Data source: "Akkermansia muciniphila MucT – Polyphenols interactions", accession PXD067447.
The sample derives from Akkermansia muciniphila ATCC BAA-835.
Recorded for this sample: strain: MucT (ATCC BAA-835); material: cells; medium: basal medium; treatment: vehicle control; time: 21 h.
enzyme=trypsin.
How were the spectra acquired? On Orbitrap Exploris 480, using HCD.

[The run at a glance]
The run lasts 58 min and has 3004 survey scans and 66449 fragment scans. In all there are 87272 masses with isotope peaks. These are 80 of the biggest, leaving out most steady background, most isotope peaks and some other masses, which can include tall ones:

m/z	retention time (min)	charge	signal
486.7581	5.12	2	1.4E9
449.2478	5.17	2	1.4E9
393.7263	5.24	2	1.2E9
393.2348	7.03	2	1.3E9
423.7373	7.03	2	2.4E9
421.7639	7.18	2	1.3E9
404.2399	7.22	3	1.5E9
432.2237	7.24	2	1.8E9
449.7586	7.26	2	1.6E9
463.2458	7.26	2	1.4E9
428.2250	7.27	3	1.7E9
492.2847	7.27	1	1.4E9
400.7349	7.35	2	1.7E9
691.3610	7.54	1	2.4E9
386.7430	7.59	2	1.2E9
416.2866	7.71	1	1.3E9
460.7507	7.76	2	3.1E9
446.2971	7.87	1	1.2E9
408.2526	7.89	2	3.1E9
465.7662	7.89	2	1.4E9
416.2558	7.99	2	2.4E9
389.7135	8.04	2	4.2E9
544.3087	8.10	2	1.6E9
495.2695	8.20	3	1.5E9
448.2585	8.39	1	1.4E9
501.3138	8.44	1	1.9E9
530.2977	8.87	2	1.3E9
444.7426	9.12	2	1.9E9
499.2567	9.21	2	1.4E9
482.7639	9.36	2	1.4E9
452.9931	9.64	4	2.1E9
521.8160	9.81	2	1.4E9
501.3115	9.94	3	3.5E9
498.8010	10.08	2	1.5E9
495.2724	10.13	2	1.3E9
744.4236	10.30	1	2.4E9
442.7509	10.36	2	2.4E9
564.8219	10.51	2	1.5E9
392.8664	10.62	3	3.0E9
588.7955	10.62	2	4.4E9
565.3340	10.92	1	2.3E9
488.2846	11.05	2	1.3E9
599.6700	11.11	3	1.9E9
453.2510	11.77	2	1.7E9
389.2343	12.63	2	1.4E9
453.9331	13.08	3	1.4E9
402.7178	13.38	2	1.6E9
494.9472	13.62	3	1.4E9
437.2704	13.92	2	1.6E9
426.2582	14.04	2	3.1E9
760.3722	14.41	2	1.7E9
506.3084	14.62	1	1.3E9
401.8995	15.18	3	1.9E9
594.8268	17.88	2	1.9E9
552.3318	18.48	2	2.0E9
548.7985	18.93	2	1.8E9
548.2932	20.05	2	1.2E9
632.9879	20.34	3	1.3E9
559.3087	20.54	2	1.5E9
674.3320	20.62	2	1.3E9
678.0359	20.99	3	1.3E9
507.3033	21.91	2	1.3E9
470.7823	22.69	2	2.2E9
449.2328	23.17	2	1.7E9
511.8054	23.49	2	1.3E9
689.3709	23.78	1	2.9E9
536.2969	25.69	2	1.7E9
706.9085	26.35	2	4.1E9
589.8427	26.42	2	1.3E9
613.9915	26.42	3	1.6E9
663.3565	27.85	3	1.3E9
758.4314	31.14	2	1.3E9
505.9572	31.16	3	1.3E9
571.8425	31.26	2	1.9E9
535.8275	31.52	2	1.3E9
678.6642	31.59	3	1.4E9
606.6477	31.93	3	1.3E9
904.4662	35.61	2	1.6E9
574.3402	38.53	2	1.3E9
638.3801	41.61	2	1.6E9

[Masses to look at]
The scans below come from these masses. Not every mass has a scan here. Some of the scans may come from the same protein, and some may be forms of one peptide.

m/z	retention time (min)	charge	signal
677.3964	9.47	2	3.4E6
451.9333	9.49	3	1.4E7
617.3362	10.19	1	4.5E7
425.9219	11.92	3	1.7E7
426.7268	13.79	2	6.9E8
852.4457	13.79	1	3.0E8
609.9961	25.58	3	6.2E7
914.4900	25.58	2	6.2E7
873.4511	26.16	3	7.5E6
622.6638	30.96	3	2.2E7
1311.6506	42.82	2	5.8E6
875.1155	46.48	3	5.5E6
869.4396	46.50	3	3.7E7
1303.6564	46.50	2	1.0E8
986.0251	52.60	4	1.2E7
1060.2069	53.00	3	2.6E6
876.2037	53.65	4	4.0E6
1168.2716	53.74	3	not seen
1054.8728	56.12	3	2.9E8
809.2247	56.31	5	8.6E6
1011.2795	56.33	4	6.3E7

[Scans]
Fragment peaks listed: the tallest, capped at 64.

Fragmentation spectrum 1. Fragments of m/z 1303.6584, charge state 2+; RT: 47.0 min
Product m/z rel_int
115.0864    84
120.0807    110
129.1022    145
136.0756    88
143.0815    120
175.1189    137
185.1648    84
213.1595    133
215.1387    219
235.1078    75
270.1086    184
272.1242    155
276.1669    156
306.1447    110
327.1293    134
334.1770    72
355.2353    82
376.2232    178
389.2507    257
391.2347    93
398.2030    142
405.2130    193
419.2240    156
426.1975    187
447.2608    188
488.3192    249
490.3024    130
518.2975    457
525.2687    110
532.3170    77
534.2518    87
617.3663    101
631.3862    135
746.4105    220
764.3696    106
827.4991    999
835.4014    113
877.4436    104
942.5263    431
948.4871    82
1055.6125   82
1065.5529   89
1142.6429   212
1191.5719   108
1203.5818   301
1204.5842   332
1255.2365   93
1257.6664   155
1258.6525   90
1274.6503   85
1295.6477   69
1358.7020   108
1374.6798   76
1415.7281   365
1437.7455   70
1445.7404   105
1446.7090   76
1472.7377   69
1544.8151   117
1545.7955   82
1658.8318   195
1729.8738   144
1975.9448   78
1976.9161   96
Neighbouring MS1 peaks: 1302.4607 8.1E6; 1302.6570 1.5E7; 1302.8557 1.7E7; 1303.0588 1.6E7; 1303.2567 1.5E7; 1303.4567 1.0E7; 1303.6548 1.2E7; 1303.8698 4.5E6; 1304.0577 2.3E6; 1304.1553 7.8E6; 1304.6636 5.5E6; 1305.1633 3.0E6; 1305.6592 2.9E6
Ions assigned: y1 +R = 175.1189; y2 +T = 276.1669; y3 +I = 389.2507; y4 +V = 488.3192; y5 +E = 617.3663; y7 +PL = 827.4991; y8 +D = 942.5263; y9 +I = 1055.6125; y10 +S = 1142.6429; y11 +D = 1257.6664; y13 +GT = 1415.7281; y15 +NE = 1658.8318; y16 +A = 1729.8738; y18 +DM = 1975.9448; b2 +IV = 213.1595; b3 +Y = 376.2232; b4 +A = 447.2608; b5 +A = 518.2975; b6 +I = 631.3862; b7 +D = 746.4105; b8 +M = 877.4436; b9 +A = 948.4871; b11 +NE = 1191.5719; a2 = 185.1648; a5 = 490.3024; internal-AA-28 = 115.0864; internal-AA = 143.0815; internal-IT = 215.1387; internal-YA = 235.1078; internal-YAA = 306.1447; internal-VYA = 334.1770; internal-VYAA = 405.2130; Imm-Y = 136.0756
Proposed peptides: {"IVYAAIDMANEGTDSIDPLEVITR": "near certain, 99%"}
From: Small ribosomal subunit protein uS7 (rpsG, B2UMU3)

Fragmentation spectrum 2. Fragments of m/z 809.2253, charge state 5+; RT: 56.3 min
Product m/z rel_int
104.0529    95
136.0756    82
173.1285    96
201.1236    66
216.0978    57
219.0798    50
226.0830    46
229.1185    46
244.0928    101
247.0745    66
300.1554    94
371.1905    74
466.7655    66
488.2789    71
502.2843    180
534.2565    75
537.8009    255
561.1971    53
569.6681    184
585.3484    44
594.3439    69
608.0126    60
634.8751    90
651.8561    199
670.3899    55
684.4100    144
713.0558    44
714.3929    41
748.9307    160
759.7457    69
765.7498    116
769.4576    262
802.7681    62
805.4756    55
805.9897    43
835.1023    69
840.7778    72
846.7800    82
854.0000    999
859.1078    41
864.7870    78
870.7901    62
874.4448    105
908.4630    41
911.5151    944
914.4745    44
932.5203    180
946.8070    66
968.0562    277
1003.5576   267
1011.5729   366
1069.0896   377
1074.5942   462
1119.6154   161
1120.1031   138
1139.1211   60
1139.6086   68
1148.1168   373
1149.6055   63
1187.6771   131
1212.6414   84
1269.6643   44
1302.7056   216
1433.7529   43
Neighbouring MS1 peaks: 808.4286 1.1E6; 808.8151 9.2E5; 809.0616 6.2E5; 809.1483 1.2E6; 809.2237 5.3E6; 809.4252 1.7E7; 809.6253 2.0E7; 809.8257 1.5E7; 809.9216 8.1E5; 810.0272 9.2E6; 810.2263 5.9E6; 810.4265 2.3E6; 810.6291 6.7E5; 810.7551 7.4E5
Ions assigned: y5 = 585.3484; y6 +E = 714.3929; y11(2+) = 634.8751; y12(2+) +V = 684.4100; y13(2+) +E = 748.9307; y14(2+) +L = 805.4756; y15(2+) +P = 854.0000; y15(3+) = 569.6681; y16(2+) +D = 911.5151; y16(3+) = 608.0126; y17(2+) +I = 968.0562; y18(2+) +S = 1011.5729; y19(2+) +D = 1069.0896; y19(3+) = 713.0558; y20(2+) +T = 1119.6154; y21(2+) +G = 1148.1168; y21(3+) = 765.7498; y22(2+) +E = 1212.6414; y23(2+) +N = 1269.6643; y23(3+) = 846.7800; b2 +SL = 201.1236; b6 = 670.3899; b7 +V = 769.4576; b8 +Y = 932.5203; b8(2+) = 466.7655; b9 +A = 1003.5576; b9(2+) = 502.2843; b10 +A = 1074.5942; b10(2+) = 537.8009; b11 +I = 1187.6771; b11(2+) = 594.3439; b12 +D = 1302.7056; b12(2+) = 651.8561; b13 +M = 1433.7529; b16(2+) +ANE = 874.4448; y21-18(2+) = 1139.1211; y21-17(2+) = 1139.6086; a2 = 173.1285; internal-NE-28 = 216.0978; internal-DM-28 = 219.0798; internal-NE-18 = 226.0830; internal-ID = 229.1185; internal-NE = 244.0928; internal-DM = 247.0745; internal-AID = 300.1554; internal-AAID = 371.1905; Imm-M = 104.0529; Imm-Y = 136.0756
Proposed peptides: {"SLAERIVYAAIDMANEGTDSIDPLEVITRAIENAKPR": "near certain, 99%"}
From: Small ribosomal subunit protein uS7 (rpsG, B2UMU3)

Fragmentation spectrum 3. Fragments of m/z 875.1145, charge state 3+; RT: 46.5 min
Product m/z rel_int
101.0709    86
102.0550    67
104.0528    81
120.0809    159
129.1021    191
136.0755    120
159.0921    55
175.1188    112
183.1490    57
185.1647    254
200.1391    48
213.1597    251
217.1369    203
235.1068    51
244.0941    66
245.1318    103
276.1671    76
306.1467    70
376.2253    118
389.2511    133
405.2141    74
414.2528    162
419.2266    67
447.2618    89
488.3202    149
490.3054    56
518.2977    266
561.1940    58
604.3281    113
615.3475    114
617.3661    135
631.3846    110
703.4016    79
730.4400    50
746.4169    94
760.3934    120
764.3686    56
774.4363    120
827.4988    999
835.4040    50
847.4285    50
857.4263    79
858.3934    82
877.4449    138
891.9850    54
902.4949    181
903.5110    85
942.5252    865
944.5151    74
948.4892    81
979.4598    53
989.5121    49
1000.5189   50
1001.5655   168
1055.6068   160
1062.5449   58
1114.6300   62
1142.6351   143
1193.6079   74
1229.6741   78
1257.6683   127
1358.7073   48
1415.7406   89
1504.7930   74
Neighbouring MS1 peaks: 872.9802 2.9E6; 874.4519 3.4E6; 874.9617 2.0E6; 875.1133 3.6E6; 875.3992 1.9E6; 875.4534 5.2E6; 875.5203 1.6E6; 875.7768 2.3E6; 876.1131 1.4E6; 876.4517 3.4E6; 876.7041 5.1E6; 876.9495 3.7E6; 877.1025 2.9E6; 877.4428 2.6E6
Ions assigned: y1 +R = 175.1188; y2 +T = 276.1671; y3 +I = 389.2511; y4 +V = 488.3202; y5 +E = 617.3661; y6 +L = 730.4400; y7 +P = 827.4988; y7(2+) = 414.2528; y8 +D = 942.5252; y9 +I = 1055.6068; y10 +S = 1142.6351; y11 +D = 1257.6683; y12 +T = 1358.7073; y13 +G = 1415.7406; b2 +IV = 213.1597; b3 +Y = 376.2253; b4 +A = 447.2618; b5 +A = 518.2977; b6 +I = 631.3846; b7 +D = 746.4169; a2 = 185.1647; a5 = 490.3054; internal-YA = 235.1068; internal-NE = 244.0941; internal-YAA = 306.1467; internal-VYAA = 405.2141; internal-YAAI = 419.2266; Imm-E = 102.0550; Imm-M = 104.0528; Imm-Y = 136.0755
Proposed peptides: {"IVYAAIDM[+15.9949]ANEGTDSIDPLEVITR selected as M+1": "very likely, 85%"}
From: Small ribosomal subunit protein uS7 (rpsG, B2UMU3)

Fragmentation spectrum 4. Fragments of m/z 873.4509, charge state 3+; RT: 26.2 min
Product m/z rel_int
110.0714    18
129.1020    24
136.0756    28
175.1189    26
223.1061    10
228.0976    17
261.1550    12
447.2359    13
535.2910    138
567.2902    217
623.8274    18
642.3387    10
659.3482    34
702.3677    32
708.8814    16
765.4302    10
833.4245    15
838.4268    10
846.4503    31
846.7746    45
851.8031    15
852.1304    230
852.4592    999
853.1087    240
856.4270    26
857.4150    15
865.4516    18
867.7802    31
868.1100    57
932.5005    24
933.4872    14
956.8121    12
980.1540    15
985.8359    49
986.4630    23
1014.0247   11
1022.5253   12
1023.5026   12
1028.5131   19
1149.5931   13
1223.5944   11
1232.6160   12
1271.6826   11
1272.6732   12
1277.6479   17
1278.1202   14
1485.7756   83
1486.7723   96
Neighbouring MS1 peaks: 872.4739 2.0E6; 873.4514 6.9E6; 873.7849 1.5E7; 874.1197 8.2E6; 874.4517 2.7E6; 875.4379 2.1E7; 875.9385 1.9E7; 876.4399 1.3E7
Ions assigned: y1 +R = 175.1189; y10(2+) = 567.2902; b8 = 833.4245; b9 +V = 932.5005; b12 +PLE = 1271.6826; b14 +VD = 1485.7756; y10-64(2+) = 535.2910; precursor-17(3+) = 867.7802; Imm-Y = 136.0756; precursor-17(3+)+i = 868.1100; b14+i = 1486.7723
Proposed peptides: {"RVGGATYQVPLEVDPARSESLAM[+15.9949]R": "toss-up, 60%"}
From: Small ribosomal subunit protein uS7 (rpsG, B2UMU3), if the peptide is right

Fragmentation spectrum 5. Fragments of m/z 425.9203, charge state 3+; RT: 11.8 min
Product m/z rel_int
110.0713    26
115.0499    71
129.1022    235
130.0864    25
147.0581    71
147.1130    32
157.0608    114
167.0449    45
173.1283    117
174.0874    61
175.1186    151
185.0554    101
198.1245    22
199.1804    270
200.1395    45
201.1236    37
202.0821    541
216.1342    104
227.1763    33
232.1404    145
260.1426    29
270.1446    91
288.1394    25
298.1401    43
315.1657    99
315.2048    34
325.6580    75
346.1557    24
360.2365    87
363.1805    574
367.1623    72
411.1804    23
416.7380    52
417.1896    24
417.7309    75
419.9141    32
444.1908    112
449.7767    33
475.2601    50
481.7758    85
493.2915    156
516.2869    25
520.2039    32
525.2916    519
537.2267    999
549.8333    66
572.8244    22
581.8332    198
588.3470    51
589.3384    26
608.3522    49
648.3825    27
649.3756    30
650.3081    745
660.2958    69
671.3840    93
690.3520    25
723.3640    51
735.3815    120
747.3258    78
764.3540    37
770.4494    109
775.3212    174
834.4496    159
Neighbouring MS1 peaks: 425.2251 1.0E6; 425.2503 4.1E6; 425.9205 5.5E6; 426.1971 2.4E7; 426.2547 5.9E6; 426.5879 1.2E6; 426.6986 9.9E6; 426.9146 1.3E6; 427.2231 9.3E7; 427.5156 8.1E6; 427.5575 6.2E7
Ions assigned: y1 +R = 175.1186; y3 +GK = 360.2365; y4 +D = 475.2601; y5 +L = 588.3470; y6 +M[+15.9949] = 735.3815; y7 +V = 834.4496; y7(2+) = 417.7309; y8(2+) +K = 481.7758; y9(2+) +S = 525.2916; y10(2+) +I = 581.8332; b2 +LI = 227.1763; y7-64 = 770.4494; y8-64(2+) = 449.7767; y9-64(2+) = 493.2915; y9-18(2+) = 516.2869; y10-64(2+) = 549.8333; y10-18(2+) = 572.8244; b6-17 = 671.3840; a2 = 199.1804; precursor-18(3+) = 419.9141; internal-SKV = 315.2048
Proposed peptides: {"LISKVM[+15.9949]LDGKR": "near certain, 98%"}
From: Small ribosomal subunit protein uS7 (rpsG, B2UMU3)

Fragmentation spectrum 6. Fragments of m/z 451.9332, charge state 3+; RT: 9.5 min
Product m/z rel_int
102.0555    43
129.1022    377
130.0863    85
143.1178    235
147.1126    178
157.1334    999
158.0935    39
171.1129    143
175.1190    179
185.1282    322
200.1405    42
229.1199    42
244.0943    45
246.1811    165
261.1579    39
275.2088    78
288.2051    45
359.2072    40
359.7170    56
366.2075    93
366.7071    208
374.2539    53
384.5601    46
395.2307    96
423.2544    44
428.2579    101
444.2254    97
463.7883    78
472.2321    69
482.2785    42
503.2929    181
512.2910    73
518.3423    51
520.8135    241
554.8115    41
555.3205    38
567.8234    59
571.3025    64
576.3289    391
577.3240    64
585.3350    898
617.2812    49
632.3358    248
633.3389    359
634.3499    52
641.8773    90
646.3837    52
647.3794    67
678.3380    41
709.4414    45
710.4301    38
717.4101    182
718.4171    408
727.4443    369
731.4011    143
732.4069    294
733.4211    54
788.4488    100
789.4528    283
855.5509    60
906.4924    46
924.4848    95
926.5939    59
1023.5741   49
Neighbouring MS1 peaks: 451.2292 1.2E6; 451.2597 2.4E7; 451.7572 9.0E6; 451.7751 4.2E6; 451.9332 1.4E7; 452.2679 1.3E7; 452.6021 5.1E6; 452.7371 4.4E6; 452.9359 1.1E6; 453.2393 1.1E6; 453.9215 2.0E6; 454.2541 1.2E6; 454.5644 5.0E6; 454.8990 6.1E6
Ions assigned: y1 +K = 147.1126; y2 +V = 246.1811; y6 = 727.4443; y8(2+) +AK = 463.7883; y9(2+) +N = 520.8135; y10(2+) +E = 585.3350; y11(2+) +I = 641.8773; b2 +AI = 185.1282; b10(2+) = 554.8115; y1-18 = 129.1022; y1-17 = 130.0863; y6-18 = 709.4414; y10-18(2+) = 576.3289; a2 = 157.1334; internal-AK = 200.1405; internal-VE = 229.1199; internal-EN = 244.0943; Imm-E = 102.0555
Proposed peptides: {"AIENAKPRVEVK": "near certain, 99%"}
From: Small ribosomal subunit protein uS7 (rpsG, B2UMU3)
Likely interfering peptide: GLVEEAKR, charge 2, m/z 451.26; its peaks: b2 = 171.1129; y1 = 175.1190; y3 = 374.2539; y4 = 503.2929; y5 = 632.3358; y6 = 731.4011

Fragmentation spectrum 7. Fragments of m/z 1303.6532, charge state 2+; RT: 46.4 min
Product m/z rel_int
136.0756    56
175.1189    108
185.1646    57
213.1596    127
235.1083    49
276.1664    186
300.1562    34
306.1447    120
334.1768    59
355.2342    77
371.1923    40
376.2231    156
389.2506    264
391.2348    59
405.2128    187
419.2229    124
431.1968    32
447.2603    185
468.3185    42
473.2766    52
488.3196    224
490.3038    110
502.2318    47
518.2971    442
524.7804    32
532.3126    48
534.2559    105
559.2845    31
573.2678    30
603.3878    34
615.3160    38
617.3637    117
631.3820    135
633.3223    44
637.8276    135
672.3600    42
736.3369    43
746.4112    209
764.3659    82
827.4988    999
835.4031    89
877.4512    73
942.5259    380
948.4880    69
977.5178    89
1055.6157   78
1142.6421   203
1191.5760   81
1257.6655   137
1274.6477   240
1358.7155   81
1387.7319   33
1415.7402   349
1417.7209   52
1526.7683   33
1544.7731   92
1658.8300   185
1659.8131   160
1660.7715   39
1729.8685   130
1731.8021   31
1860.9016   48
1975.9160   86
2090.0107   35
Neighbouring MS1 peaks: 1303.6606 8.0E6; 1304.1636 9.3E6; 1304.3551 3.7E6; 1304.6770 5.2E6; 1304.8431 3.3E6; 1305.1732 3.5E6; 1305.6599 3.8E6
Same precursor as scan 1. Recurring here: that scan's y8, y9, y10, y11, y13, y15, y16 and y18.
Ions assigned: y1 +R = 175.1189; y2 +T = 276.1664; y3 +I = 389.2506; y4 +V = 488.3196; y5 +E = 617.3637; y7 +PL = 827.4988; y8 +D = 942.5259; y9 +I = 1055.6157; y10 +S = 1142.6421; y11 +D = 1257.6655; y12 +T = 1358.7155; y13 +G = 1415.7402; y14 +E = 1544.7731; y15 +N = 1658.8300; y16 +A = 1729.8685; y17 +M = 1860.9016; y18 +D = 1975.9160; b2 +IV = 213.1596; b3 +Y = 376.2231; b4 +A = 447.2603; b5 +A = 518.2971; b6 +I = 631.3820; b7 +D = 746.4112; b8 +M = 877.4512; b9 +A = 948.4880; b11 +NE = 1191.5760; y14-18 = 1526.7683; a2 = 185.1646; a5 = 490.3038; a6 = 603.3878; internal-YA = 235.1083; internal-AID = 300.1562; internal-YAA = 306.1447; internal-VYA = 334.1768; internal-AAID = 371.1923; internal-VYAA = 405.2128; internal-AIDM = 431.1968; Imm-Y = 136.0756
Proposed peptides: {"IVYAAIDMANEGTDSIDPLEVITR": "near certain, 99%"}
From: Small ribosomal subunit protein uS7 (rpsG, B2UMU3)

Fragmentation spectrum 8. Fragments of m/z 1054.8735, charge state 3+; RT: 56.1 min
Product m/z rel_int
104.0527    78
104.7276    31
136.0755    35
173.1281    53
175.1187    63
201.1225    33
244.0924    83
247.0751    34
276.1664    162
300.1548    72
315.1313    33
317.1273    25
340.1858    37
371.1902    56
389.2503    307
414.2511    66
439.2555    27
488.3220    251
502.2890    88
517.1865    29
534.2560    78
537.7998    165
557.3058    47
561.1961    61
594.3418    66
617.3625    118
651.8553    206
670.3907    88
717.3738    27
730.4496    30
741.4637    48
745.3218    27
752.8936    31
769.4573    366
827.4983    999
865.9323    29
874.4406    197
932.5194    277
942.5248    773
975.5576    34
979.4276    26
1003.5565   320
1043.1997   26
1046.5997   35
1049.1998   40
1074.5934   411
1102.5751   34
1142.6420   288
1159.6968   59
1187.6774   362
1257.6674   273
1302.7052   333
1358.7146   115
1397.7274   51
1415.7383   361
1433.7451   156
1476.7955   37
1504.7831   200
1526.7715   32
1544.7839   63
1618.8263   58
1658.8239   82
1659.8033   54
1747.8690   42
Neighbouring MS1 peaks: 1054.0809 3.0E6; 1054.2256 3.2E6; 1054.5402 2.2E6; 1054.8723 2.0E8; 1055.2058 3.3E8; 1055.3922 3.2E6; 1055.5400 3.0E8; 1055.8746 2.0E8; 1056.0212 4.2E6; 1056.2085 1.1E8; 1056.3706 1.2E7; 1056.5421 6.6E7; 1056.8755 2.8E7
Relative to scan 1, this peptide measures about 556.30 Da heavier. The peaks in common include scan 1's y4, y5, y7, y8, y10, y11, y13 and y15. Shifted by that mass: scan 1's b2 to 769.4573 (b7 here), b3 to 932.5194 (b8 here), b4 to 1003.5565 (b9 here), b5 to 1074.5934 (b10 here), b6 to 1187.6774 (b11 here).
Ions assigned: y1 +R = 175.1187; y2 +T = 276.1664; y3 +I = 389.2503; y4 +V = 488.3220; y5 +E = 617.3625; y6 +L = 730.4496; y7 +P = 827.4983; y7(2+) = 414.2511; y8 +D = 942.5248; y10 +SI = 1142.6420; y11 +D = 1257.6674; y12 +T = 1358.7146; y13 +G = 1415.7383; y14 +E = 1544.7839; y15 +N = 1658.8239; b2 +SL = 201.1225; b5 +AER = 557.3058; b6 +I = 670.3907; b7 +V = 769.4573; b8 +Y = 932.5194; b9 +A = 1003.5565; b10 +A = 1074.5934; b10(2+) = 537.7998; b11 +I = 1187.6774; b11(2+) = 594.3418; b12 +D = 1302.7052; b12(2+) = 651.8553; b13 +M = 1433.7451; b13(2+) = 717.3738; b14 +A = 1504.7831; b14(2+) = 752.8936; b15 +N = 1618.8263; b16 +E = 1747.8690; b16(2+) = 874.4406; y13-18 = 1397.7274; y14-18 = 1526.7715; b16-17(2+) = 865.9323; a2 = 173.1281; a7 = 741.4637; a9 = 975.5576; a10 = 1046.5997; a14 = 1476.7955; precursor-17(3+) = 1049.1998; internal-NE = 244.0924; internal-DM = 247.0751; internal-AID = 300.1548; internal-ANE = 315.1313; internal-MAN = 317.1273; internal-PLE = 340.1858; internal-AAID = 371.1902; internal-IDPL = 439.2555; Imm-M = 104.0527; Imm-Y = 136.0755
Proposed peptides: {"SLAERIVYAAIDMANEGTDSIDPLEVITR": "near certain, 99%"}
From: Small ribosomal subunit protein uS7 (rpsG, B2UMU3)

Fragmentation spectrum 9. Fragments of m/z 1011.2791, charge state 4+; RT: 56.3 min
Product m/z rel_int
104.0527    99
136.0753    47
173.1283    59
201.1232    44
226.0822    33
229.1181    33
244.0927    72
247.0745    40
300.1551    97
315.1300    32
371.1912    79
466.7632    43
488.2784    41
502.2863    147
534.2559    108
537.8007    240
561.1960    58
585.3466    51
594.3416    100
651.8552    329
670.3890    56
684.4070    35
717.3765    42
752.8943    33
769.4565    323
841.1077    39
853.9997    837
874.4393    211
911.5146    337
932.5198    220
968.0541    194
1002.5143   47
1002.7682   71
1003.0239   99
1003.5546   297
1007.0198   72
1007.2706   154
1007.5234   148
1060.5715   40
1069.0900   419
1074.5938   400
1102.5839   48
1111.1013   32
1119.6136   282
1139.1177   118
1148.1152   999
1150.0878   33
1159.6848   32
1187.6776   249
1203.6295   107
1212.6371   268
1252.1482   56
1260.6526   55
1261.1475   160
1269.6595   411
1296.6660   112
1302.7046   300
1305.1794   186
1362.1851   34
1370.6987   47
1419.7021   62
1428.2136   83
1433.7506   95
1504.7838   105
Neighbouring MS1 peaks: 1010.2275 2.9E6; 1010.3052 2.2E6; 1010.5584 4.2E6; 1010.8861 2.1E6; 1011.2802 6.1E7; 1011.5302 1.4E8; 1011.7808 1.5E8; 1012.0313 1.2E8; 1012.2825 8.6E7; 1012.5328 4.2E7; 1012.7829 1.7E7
Same neutral mass as scan 2, at another charge and at about the same time. Recurring here: that scan's y15(2+), y16(2+), y17(2+), y19(2+), y20(2+), y21(2+), y22(2+) and y23(2+).
Ions assigned: y5 = 585.3466; y12(2+) = 684.4070; y15(2+) +PLE = 853.9997; y16(2+) +D = 911.5146; y17(2+) +I = 968.0541; y19(2+) +DS = 1069.0900; y20(2+) +T = 1119.6136; y21(2+) +G = 1148.1152; y22(2+) +E = 1212.6371; y23(2+) +N = 1269.6595; y24(2+) +A = 1305.1794; y25(2+) +M = 1370.6987; y26(2+) +D = 1428.2136; b2 +SL = 201.1232; b6 = 670.3890; b7 +V = 769.4565; b8 +Y = 932.5198; b8(2+) = 466.7632; b9 +A = 1003.5546; b9(2+) = 502.2863; b10 +A = 1074.5938; b10(2+) = 537.8007; b11 +I = 1187.6776; b11(2+) = 594.3416; b12 +D = 1302.7046; b12(2+) = 651.8552; b13 +M = 1433.7506; b13(2+) = 717.3765; b14 +A = 1504.7838; b14(2+) = 752.8943; b16(2+) +NE = 874.4393; y19-17(2+) = 1060.5715; y20-17(2+) = 1111.1013; y21-18(2+) = 1139.1177; y22-18(2+) = 1203.6295; y23-18(2+) = 1260.6526; y23-17(2+) = 1261.1475; y24-17(2+) = 1296.6660; y25-17(2+) = 1362.1851; y26-17(2+) = 1419.7021; a2 = 173.1283; a11 = 1159.6848; precursor-17(4+) = 1007.0198; internal-NE-18 = 226.0822; internal-ID = 229.1181; internal-NE = 244.0927; internal-DM = 247.0745; internal-AID = 300.1551; internal-ANE = 315.1300; internal-AAID = 371.1912; Imm-M = 104.0527; Imm-Y = 136.0753; precursor-17(4+)+i = 1007.2706; precursor-17(4+)+2i = 1007.5234
Proposed peptides: {"SLAERIVYAAIDMANEGTDSIDPLEVITRAIENAKPR": "near certain, 99%"}
From: Small ribosomal subunit protein uS7 (rpsG, B2UMU3)

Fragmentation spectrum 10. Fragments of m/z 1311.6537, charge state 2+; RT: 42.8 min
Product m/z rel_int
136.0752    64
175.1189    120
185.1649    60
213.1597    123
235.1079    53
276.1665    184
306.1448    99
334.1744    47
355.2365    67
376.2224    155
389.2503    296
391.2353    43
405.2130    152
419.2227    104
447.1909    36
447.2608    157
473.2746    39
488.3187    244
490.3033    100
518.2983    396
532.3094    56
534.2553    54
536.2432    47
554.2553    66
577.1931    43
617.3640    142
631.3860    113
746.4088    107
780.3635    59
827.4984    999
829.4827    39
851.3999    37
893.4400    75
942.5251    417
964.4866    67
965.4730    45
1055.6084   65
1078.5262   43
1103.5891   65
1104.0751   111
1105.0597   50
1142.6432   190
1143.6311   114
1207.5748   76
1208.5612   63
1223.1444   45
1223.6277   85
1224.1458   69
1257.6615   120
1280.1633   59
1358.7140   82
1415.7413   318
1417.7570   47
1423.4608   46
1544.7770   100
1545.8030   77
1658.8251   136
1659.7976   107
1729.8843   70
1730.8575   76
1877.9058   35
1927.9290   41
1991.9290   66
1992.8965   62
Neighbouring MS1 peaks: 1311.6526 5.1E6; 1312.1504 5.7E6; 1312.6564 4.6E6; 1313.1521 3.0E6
Against scan 1, the neutral mass is about 15.99 Da heavier. Recurring here: scan 1's y5, y7, y8, y9, y10, y11, y13 and y15. Moved by the same mass: that scan's b8 to 893.4400, b9 to 964.4866, b11 to 1207.5748, y18 to 1991.9290.
Ions assigned: y1 +R = 175.1189; y2 +T = 276.1665; y3 +I = 389.2503; y4 +V = 488.3187; y5 +E = 617.3640; y7 +PL = 827.4984; y8 +D = 942.5251; y9 +I = 1055.6084; y10 +S = 1142.6432; y11 +D = 1257.6615; y12 +T = 1358.7140; y13 +G = 1415.7413; y14 +E = 1544.7770; y15 +N = 1658.8251; y18 +DM[+15.9949]A = 1991.9290; b2 +IV = 213.1597; b3 +Y = 376.2224; b4 +A = 447.2608; b5 +A = 518.2983; b6 +I = 631.3860; b7 +D = 746.4088; b8 +M[+15.9949] = 893.4400; b9 +A = 964.4866; b10 +N = 1078.5262; b11 +E = 1207.5748; y18-64 = 1927.9290; a2 = 185.1649; a5 = 490.3033; internal-YA = 235.1079; internal-YAA = 306.1448; internal-VYA = 334.1744; internal-VYAA = 405.2130; internal-AIDM[+15.9949] = 447.1909; Imm-Y = 136.0752
Proposed peptides: {"IVYAAIDM[+15.9949]ANEGTDSIDPLEVITR": "near certain, 99%"}
From: Small ribosomal subunit protein uS7 (rpsG, B2UMU3)

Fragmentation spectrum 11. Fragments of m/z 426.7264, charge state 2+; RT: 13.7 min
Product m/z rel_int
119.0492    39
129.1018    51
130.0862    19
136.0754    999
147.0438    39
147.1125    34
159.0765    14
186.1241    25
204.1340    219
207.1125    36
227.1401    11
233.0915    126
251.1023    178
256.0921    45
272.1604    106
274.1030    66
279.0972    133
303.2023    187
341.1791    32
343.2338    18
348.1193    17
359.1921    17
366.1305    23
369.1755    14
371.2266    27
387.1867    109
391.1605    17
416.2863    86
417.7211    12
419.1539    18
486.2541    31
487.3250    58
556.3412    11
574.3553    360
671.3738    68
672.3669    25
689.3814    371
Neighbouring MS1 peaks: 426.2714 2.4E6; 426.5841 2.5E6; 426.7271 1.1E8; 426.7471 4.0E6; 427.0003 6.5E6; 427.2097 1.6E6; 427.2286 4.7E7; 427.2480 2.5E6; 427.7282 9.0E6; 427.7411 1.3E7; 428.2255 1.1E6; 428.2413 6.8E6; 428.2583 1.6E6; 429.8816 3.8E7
Ions assigned: y1 +K = 147.1125; y2 +G = 204.1340; y3 +V = 303.2023; y4 +L = 416.2863; y5 +A = 487.3250; y6 +S = 574.3553; y7 +D = 689.3814; b2 +YD = 279.0972; b3 +S = 366.1305; y1-18 = 129.1018; y1-17 = 130.0862; y2-18 = 186.1241; y6-18 = 556.3412; y7-18 = 671.3738; b3-18 = 348.1193; b4-18 = 419.1539; a2 = 251.1023; precursor-18(2+) = 417.7211; internal-SA = 159.0765; internal-DSA-18 = 256.0921; internal-SAL = 272.1604; internal-DSA = 274.1030; internal-SALV = 371.2266; internal-DSAL = 387.1867; Imm-Y = 136.0754
Proposed peptides: {"YDSALVGK": "near certain, 99%"}
From: Small ribosomal subunit protein uS7 (rpsG, B2UMU3)

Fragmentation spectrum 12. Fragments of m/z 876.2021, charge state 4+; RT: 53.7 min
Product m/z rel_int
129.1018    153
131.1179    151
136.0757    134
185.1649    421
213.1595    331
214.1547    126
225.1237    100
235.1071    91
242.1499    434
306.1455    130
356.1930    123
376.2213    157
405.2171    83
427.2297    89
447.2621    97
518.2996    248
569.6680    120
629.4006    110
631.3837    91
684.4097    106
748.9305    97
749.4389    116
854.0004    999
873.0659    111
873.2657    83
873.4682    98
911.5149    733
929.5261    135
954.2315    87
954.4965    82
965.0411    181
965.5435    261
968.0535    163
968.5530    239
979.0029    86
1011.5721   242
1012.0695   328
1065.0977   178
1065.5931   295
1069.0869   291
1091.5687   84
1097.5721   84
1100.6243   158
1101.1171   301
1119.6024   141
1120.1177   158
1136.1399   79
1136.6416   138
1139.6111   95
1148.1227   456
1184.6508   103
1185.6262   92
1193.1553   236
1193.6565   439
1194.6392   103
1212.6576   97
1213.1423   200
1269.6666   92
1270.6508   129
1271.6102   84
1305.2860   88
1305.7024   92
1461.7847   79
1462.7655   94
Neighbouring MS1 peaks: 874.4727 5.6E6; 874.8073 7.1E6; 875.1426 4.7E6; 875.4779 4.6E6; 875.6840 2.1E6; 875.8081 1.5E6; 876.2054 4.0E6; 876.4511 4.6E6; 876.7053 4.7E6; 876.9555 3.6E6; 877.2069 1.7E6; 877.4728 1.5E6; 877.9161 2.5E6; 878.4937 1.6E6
Relative to scan 10, this peptide measures about 879.49 Da heavier. The peaks in common include that scan's b2, b3, b4, b5 and b6.
Ions assigned: y12(2+) = 684.4097; y13(2+) +E = 748.9305; y15(2+) +PL = 854.0004; y15(3+) = 569.6680; y16(2+) +D = 911.5149; y17(2+) +I = 968.0535; y18(2+) +S = 1011.5721; y19(2+) +D = 1069.0869; y20(2+) +T = 1119.6024; y21(2+) +G = 1148.1227; y22(2+) +E = 1212.6576; y23(2+) +N = 1269.6666; b2 +IV = 213.1595; b3 +Y = 376.2213; b4 +A = 447.2621; b5 +A = 518.2996; b6 +I = 631.3837; y21-17(2+) = 1139.6111; a2 = 185.1649; internal-YA = 235.1071; internal-YAA = 306.1455; internal-VYAA = 405.2171; Imm-Y = 136.0757; y13(2+)+i = 749.4389; y17(2+)+i = 968.5530; y18(2+)+i = 1012.0695
Proposed peptides: {"IVYAAIDM[+15.9949]ANEGTDSIDPLEVITRAIENAKPR": "near certain, 99%"}
From: Small ribosomal subunit protein uS7 (rpsG, B2UMU3)

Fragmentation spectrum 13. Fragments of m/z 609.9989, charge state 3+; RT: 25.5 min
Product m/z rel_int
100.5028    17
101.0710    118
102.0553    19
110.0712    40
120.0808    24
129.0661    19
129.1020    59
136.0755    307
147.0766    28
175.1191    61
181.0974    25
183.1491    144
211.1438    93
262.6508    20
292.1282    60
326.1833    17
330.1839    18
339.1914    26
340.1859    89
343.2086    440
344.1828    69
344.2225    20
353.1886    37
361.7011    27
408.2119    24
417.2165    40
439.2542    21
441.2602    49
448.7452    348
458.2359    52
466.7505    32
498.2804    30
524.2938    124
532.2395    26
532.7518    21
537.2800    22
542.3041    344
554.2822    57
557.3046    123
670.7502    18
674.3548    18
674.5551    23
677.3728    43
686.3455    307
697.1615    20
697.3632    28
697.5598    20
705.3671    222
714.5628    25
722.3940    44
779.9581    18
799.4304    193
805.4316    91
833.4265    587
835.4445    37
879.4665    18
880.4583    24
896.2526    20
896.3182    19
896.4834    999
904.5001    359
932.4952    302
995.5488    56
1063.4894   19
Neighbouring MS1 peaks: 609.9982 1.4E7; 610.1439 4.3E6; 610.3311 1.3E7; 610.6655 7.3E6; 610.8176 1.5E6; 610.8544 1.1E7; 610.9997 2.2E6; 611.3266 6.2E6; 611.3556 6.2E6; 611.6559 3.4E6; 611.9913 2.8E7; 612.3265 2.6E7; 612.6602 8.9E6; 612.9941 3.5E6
Ions assigned: y1 +R = 175.1191; y3 +PA = 343.2086; y4 +D = 458.2359; y5 +V = 557.3046; y6 +E = 686.3455; y7 +L = 799.4304; y8 +P = 896.4834; y8(2+) = 448.7452; y9 +V = 995.5488; y9(2+) = 498.2804; b5 = 441.2602; b6 +T = 542.3041; b7 +Y = 705.3671; b7(2+) = 353.1886; b8 +Q = 833.4265; b8(2+) = 417.2165; b9 +V = 932.4952; b9(2+) = 466.7505; y3-17 = 326.1833; b2-17(2+) = 120.0808; b6-18 = 524.2938; b6-18(2+) = 262.6508; b7-18(2+) = 344.1828; b8-18(2+) = 408.2119; a7 = 677.3728; a8 = 805.4316; a9 = 904.5001; internal-GA = 129.0661; internal-PL-28 = 183.1491; internal-PL = 211.1438; internal-YQ = 292.1282; internal-PLE = 340.1859; internal-VPLE = 439.2542; internal-PLEVD = 554.2822; Imm-Q = 101.0710; Imm-E = 102.0553; Imm-Y = 136.0755
Proposed peptides: {"RVGGATYQVPLEVDPAR": "near certain, 99%"}
From: Small ribosomal subunit protein uS7 (rpsG, B2UMU3)

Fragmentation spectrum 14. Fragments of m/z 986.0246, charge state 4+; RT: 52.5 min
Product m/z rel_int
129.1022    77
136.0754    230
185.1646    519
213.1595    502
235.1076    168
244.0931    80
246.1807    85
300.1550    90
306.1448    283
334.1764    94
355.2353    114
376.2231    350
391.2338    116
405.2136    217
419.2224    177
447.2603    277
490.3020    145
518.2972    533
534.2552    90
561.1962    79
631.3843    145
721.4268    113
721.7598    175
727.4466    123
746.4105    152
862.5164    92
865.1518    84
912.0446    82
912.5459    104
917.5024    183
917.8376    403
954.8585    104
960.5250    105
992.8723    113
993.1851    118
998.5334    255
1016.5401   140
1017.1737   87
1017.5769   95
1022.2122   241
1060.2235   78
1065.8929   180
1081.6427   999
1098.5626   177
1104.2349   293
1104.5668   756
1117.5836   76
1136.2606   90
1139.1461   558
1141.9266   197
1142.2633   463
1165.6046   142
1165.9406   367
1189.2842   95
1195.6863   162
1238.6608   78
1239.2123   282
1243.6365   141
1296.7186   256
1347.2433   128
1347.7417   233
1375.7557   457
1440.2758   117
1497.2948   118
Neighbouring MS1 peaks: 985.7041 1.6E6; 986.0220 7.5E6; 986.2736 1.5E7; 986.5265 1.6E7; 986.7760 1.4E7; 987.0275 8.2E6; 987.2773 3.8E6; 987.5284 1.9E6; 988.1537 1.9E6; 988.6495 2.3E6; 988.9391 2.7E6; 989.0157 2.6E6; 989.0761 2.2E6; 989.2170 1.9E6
Against scan 1, the neutral mass is about 1334.77 Da heavier. Shared peaks include scan 1's b2, b3, b4, b5, b6 and b7.
Ions assigned: y2 +VK = 246.1807; y6 = 727.4466; y15(2+) = 862.5164; y16(2+) +V = 912.0446; y19(2+) +PLE = 1081.6427; y19(3+) = 721.4268; y20(2+) +D = 1139.1461; y21(2+) +I = 1195.6863; y22(2+) +S = 1239.2123; y23(2+) +D = 1296.7186; y24(2+) +T = 1347.2433; y25(2+) +G = 1375.7557; y25(3+) = 917.5024; y26(2+) +E = 1440.2758; y26(3+) = 960.5250; y27(2+) +N = 1497.2948; y27(3+) = 998.5334; y28(3+) +A = 1022.2122; y29(3+) +M = 1065.8929; y30(3+) +D = 1104.2349; y31(3+) +I = 1141.9266; y32(3+) +A = 1165.6046; y33(3+) +A = 1189.2842; y34(3+) +Y = 1243.6365; b2 +IV = 213.1595; b3 +Y = 376.2231; b4 +A = 447.2603; b5 +A = 518.2972; b6 +I = 631.3843; b7 +D = 746.4105; b31(3+) = 1104.5668; y1-18 = 129.1022; a2 = 185.1646; a5 = 490.3020; internal-YA = 235.1076; internal-NE = 244.0931; internal-AID = 300.1550; internal-YAA = 306.1448; internal-VYA = 334.1764; internal-VYAA = 405.2136; Imm-Y = 136.0754; y19(3+)+i = 721.7598; y16(2+)+i = 912.5459; y25(3+)+i = 917.8376; y31(3+)+i = 1142.2633; y32(3+)+i = 1165.9406; y24(2+)+i = 1347.7417
Proposed peptides: {"IVYAAIDMANEGTDSIDPLEVITRAIENAKPRVEVK": "near certain, 99%"}
From: Small ribosomal subunit protein uS7 (rpsG, B2UMU3)

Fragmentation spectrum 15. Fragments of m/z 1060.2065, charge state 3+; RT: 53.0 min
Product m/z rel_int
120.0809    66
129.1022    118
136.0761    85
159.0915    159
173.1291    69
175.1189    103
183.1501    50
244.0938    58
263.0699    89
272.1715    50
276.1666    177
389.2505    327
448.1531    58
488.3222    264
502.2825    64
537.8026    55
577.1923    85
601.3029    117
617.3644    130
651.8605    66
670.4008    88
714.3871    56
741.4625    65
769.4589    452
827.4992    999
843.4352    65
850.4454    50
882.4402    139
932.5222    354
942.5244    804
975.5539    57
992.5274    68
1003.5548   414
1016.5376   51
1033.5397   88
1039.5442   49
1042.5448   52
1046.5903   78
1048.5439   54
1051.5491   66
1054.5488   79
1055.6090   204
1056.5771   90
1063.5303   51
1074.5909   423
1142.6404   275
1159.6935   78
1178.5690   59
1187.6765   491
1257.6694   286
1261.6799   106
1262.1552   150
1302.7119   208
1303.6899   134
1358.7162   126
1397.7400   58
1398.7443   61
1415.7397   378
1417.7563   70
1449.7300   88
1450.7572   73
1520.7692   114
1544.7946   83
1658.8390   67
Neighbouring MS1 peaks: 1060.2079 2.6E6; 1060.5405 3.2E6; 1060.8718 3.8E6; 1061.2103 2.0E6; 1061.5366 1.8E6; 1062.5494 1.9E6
Against scan 8, this peptide measures about 16.00 Da heavier. Shared peaks include that scan's y7, y8, y10, y11, y12, y13, y14 and y15. Shifted by that mass, divided by the ion's charge: that scan's b13 to 1449.7300, b14 to 1520.7692, b16(2+) to 882.4402.
Ions assigned: y1 +R = 175.1189; y2 +T = 276.1666; y3 +I = 389.2505; y4 +V = 488.3222; y5 +E = 617.3644; y7 +PL = 827.4992; y8 +D = 942.5244; y9 +I = 1055.6090; y10 +S = 1142.6404; y11 +D = 1257.6694; y12 +T = 1358.7162; y13 +G = 1415.7397; y14 +E = 1544.7946; y15 +N = 1658.8390; b7 = 769.4589; b8 +Y = 932.5222; b9 +A = 1003.5548; b9(2+) = 502.2825; b10 +A = 1074.5909; b10(2+) = 537.8026; b11 +I = 1187.6765; b12 +D = 1302.7119; b12(2+) = 651.8605; b13 +M[+15.9949] = 1449.7300; b14 +A = 1520.7692; b16(2+) +NE = 882.4402; y13-18 = 1397.7400; b10-18 = 1056.5771; a2 = 173.1291; a7 = 741.4625; internal-NE = 244.0938; internal-DM[+15.9949] = 263.0699; internal-DM[+15.9949]AN = 448.1531; Imm-Y = 136.0761; y13-18+i = 1398.7443
Proposed peptides: {"SLAERIVYAAIDM[+15.9949]ANEGTDSIDPLEVITR": "near certain, 99%"}
From: Small ribosomal subunit protein uS7 (rpsG, B2UMU3)

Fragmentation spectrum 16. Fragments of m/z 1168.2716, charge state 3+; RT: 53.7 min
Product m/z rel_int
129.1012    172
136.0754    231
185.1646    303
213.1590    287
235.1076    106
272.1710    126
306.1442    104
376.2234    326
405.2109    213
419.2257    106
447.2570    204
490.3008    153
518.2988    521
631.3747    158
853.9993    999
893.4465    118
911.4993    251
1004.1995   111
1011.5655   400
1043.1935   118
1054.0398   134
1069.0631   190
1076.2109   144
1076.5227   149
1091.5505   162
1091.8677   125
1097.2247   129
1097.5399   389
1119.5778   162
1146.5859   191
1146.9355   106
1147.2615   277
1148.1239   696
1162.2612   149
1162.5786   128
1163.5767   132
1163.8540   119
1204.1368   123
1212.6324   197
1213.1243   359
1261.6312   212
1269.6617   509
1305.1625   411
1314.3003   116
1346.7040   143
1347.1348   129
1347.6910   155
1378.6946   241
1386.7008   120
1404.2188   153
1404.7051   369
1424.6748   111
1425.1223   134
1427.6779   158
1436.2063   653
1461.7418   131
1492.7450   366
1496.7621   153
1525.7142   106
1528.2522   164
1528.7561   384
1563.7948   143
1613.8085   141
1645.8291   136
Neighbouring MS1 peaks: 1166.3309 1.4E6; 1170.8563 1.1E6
Ions assigned: y2 +PR = 272.1710; y15(2+) = 853.9993; y16(2+) +D = 911.4993; y18(2+) +SI = 1011.5655; y19(2+) +D = 1069.0631; y21(2+) +GT = 1148.1239; y22(2+) +E = 1212.6324; y23(2+) +N = 1269.6617; y24(2+) +A = 1305.1625; y25(2+) +M[+15.9949] = 1378.6946; y26(2+) +D = 1436.2063; y27(2+) +I = 1492.7450; y28(2+) +A = 1528.2522; y29(2+) +A = 1563.7948; b2 +IV = 213.1590; b3 +Y = 376.2234; b4 +A = 447.2570; b5 +A = 518.2988; b6 +I = 631.3747; b8 +DM[+15.9949] = 893.4465; y22-17(2+) = 1204.1368; y26-17(2+) = 1427.6779; a2 = 185.1646; a5 = 490.3008; precursor-17(3+) = 1162.2612; internal-YA = 235.1076; internal-YAA = 306.1442; internal-VYAA = 405.2109; internal-YAAI = 419.2257; Imm-Y = 136.0754; y22(2+)+i = 1213.1243; y28(2+)+i = 1528.7561
Proposed peptides: {"IVYAAIDM[+15.9949]ANEGTDSIDPLEVITRAIENAKPR selected as M+1": "very likely, 90%"}
From: Small ribosomal subunit protein uS7 (rpsG, B2UMU3)

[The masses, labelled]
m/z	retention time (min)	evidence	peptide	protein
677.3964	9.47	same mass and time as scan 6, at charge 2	AIENAKPRVEVK	rpsG
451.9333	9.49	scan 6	AIENAKPRVEVK	rpsG
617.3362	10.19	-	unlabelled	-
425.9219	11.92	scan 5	LISKVM[+15.9949]LDGKR	rpsG
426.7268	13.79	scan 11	YDSALVGK	rpsG
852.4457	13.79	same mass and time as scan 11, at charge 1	YDSALVGK	rpsG
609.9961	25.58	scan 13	RVGGATYQVPLEVDPAR	rpsG
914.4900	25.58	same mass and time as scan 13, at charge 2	RVGGATYQVPLEVDPAR	rpsG
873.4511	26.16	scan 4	RVGGATYQVPLEVDPARSESLAM[+15.9949]R (uncertain)	rpsG, if the peptide is right
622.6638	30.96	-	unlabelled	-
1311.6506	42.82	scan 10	IVYAAIDM[+15.9949]ANEGTDSIDPLEVITR	rpsG
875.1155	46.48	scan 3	IVYAAIDM[+15.9949]ANEGTDSIDPLEVITR selected as M+1	rpsG
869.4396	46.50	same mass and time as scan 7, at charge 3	IVYAAIDMANEGTDSIDPLEVITR	rpsG
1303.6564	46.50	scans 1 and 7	IVYAAIDMANEGTDSIDPLEVITR	rpsG
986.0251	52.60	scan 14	IVYAAIDMANEGTDSIDPLEVITRAIENAKPRVEVK	rpsG
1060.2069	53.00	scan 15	SLAERIVYAAIDM[+15.9949]ANEGTDSIDPLEVITR	rpsG
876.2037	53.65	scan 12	IVYAAIDM[+15.9949]ANEGTDSIDPLEVITRAIENAKPR	rpsG
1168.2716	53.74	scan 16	IVYAAIDM[+15.9949]ANEGTDSIDPLEVITRAIENAKPR selected as M+1	rpsG
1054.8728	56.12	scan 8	SLAERIVYAAIDMANEGTDSIDPLEVITR	rpsG
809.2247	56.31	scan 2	SLAERIVYAAIDMANEGTDSIDPLEVITRAIENAKPR	rpsG
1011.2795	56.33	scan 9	SLAERIVYAAIDMANEGTDSIDPLEVITRAIENAKPR	rpsG

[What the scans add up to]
- Scans 1, 2, 3, 5, 6, 7, 8, 9, 10, 11, 12, 13, 14, 15 and 16: 9 peptides of Small ribosomal subunit protein uS7 (rpsG, B2UMU3). These scans cover residues 18-77 and 80-96 of its 157 residues. Scan 4 may belong here too.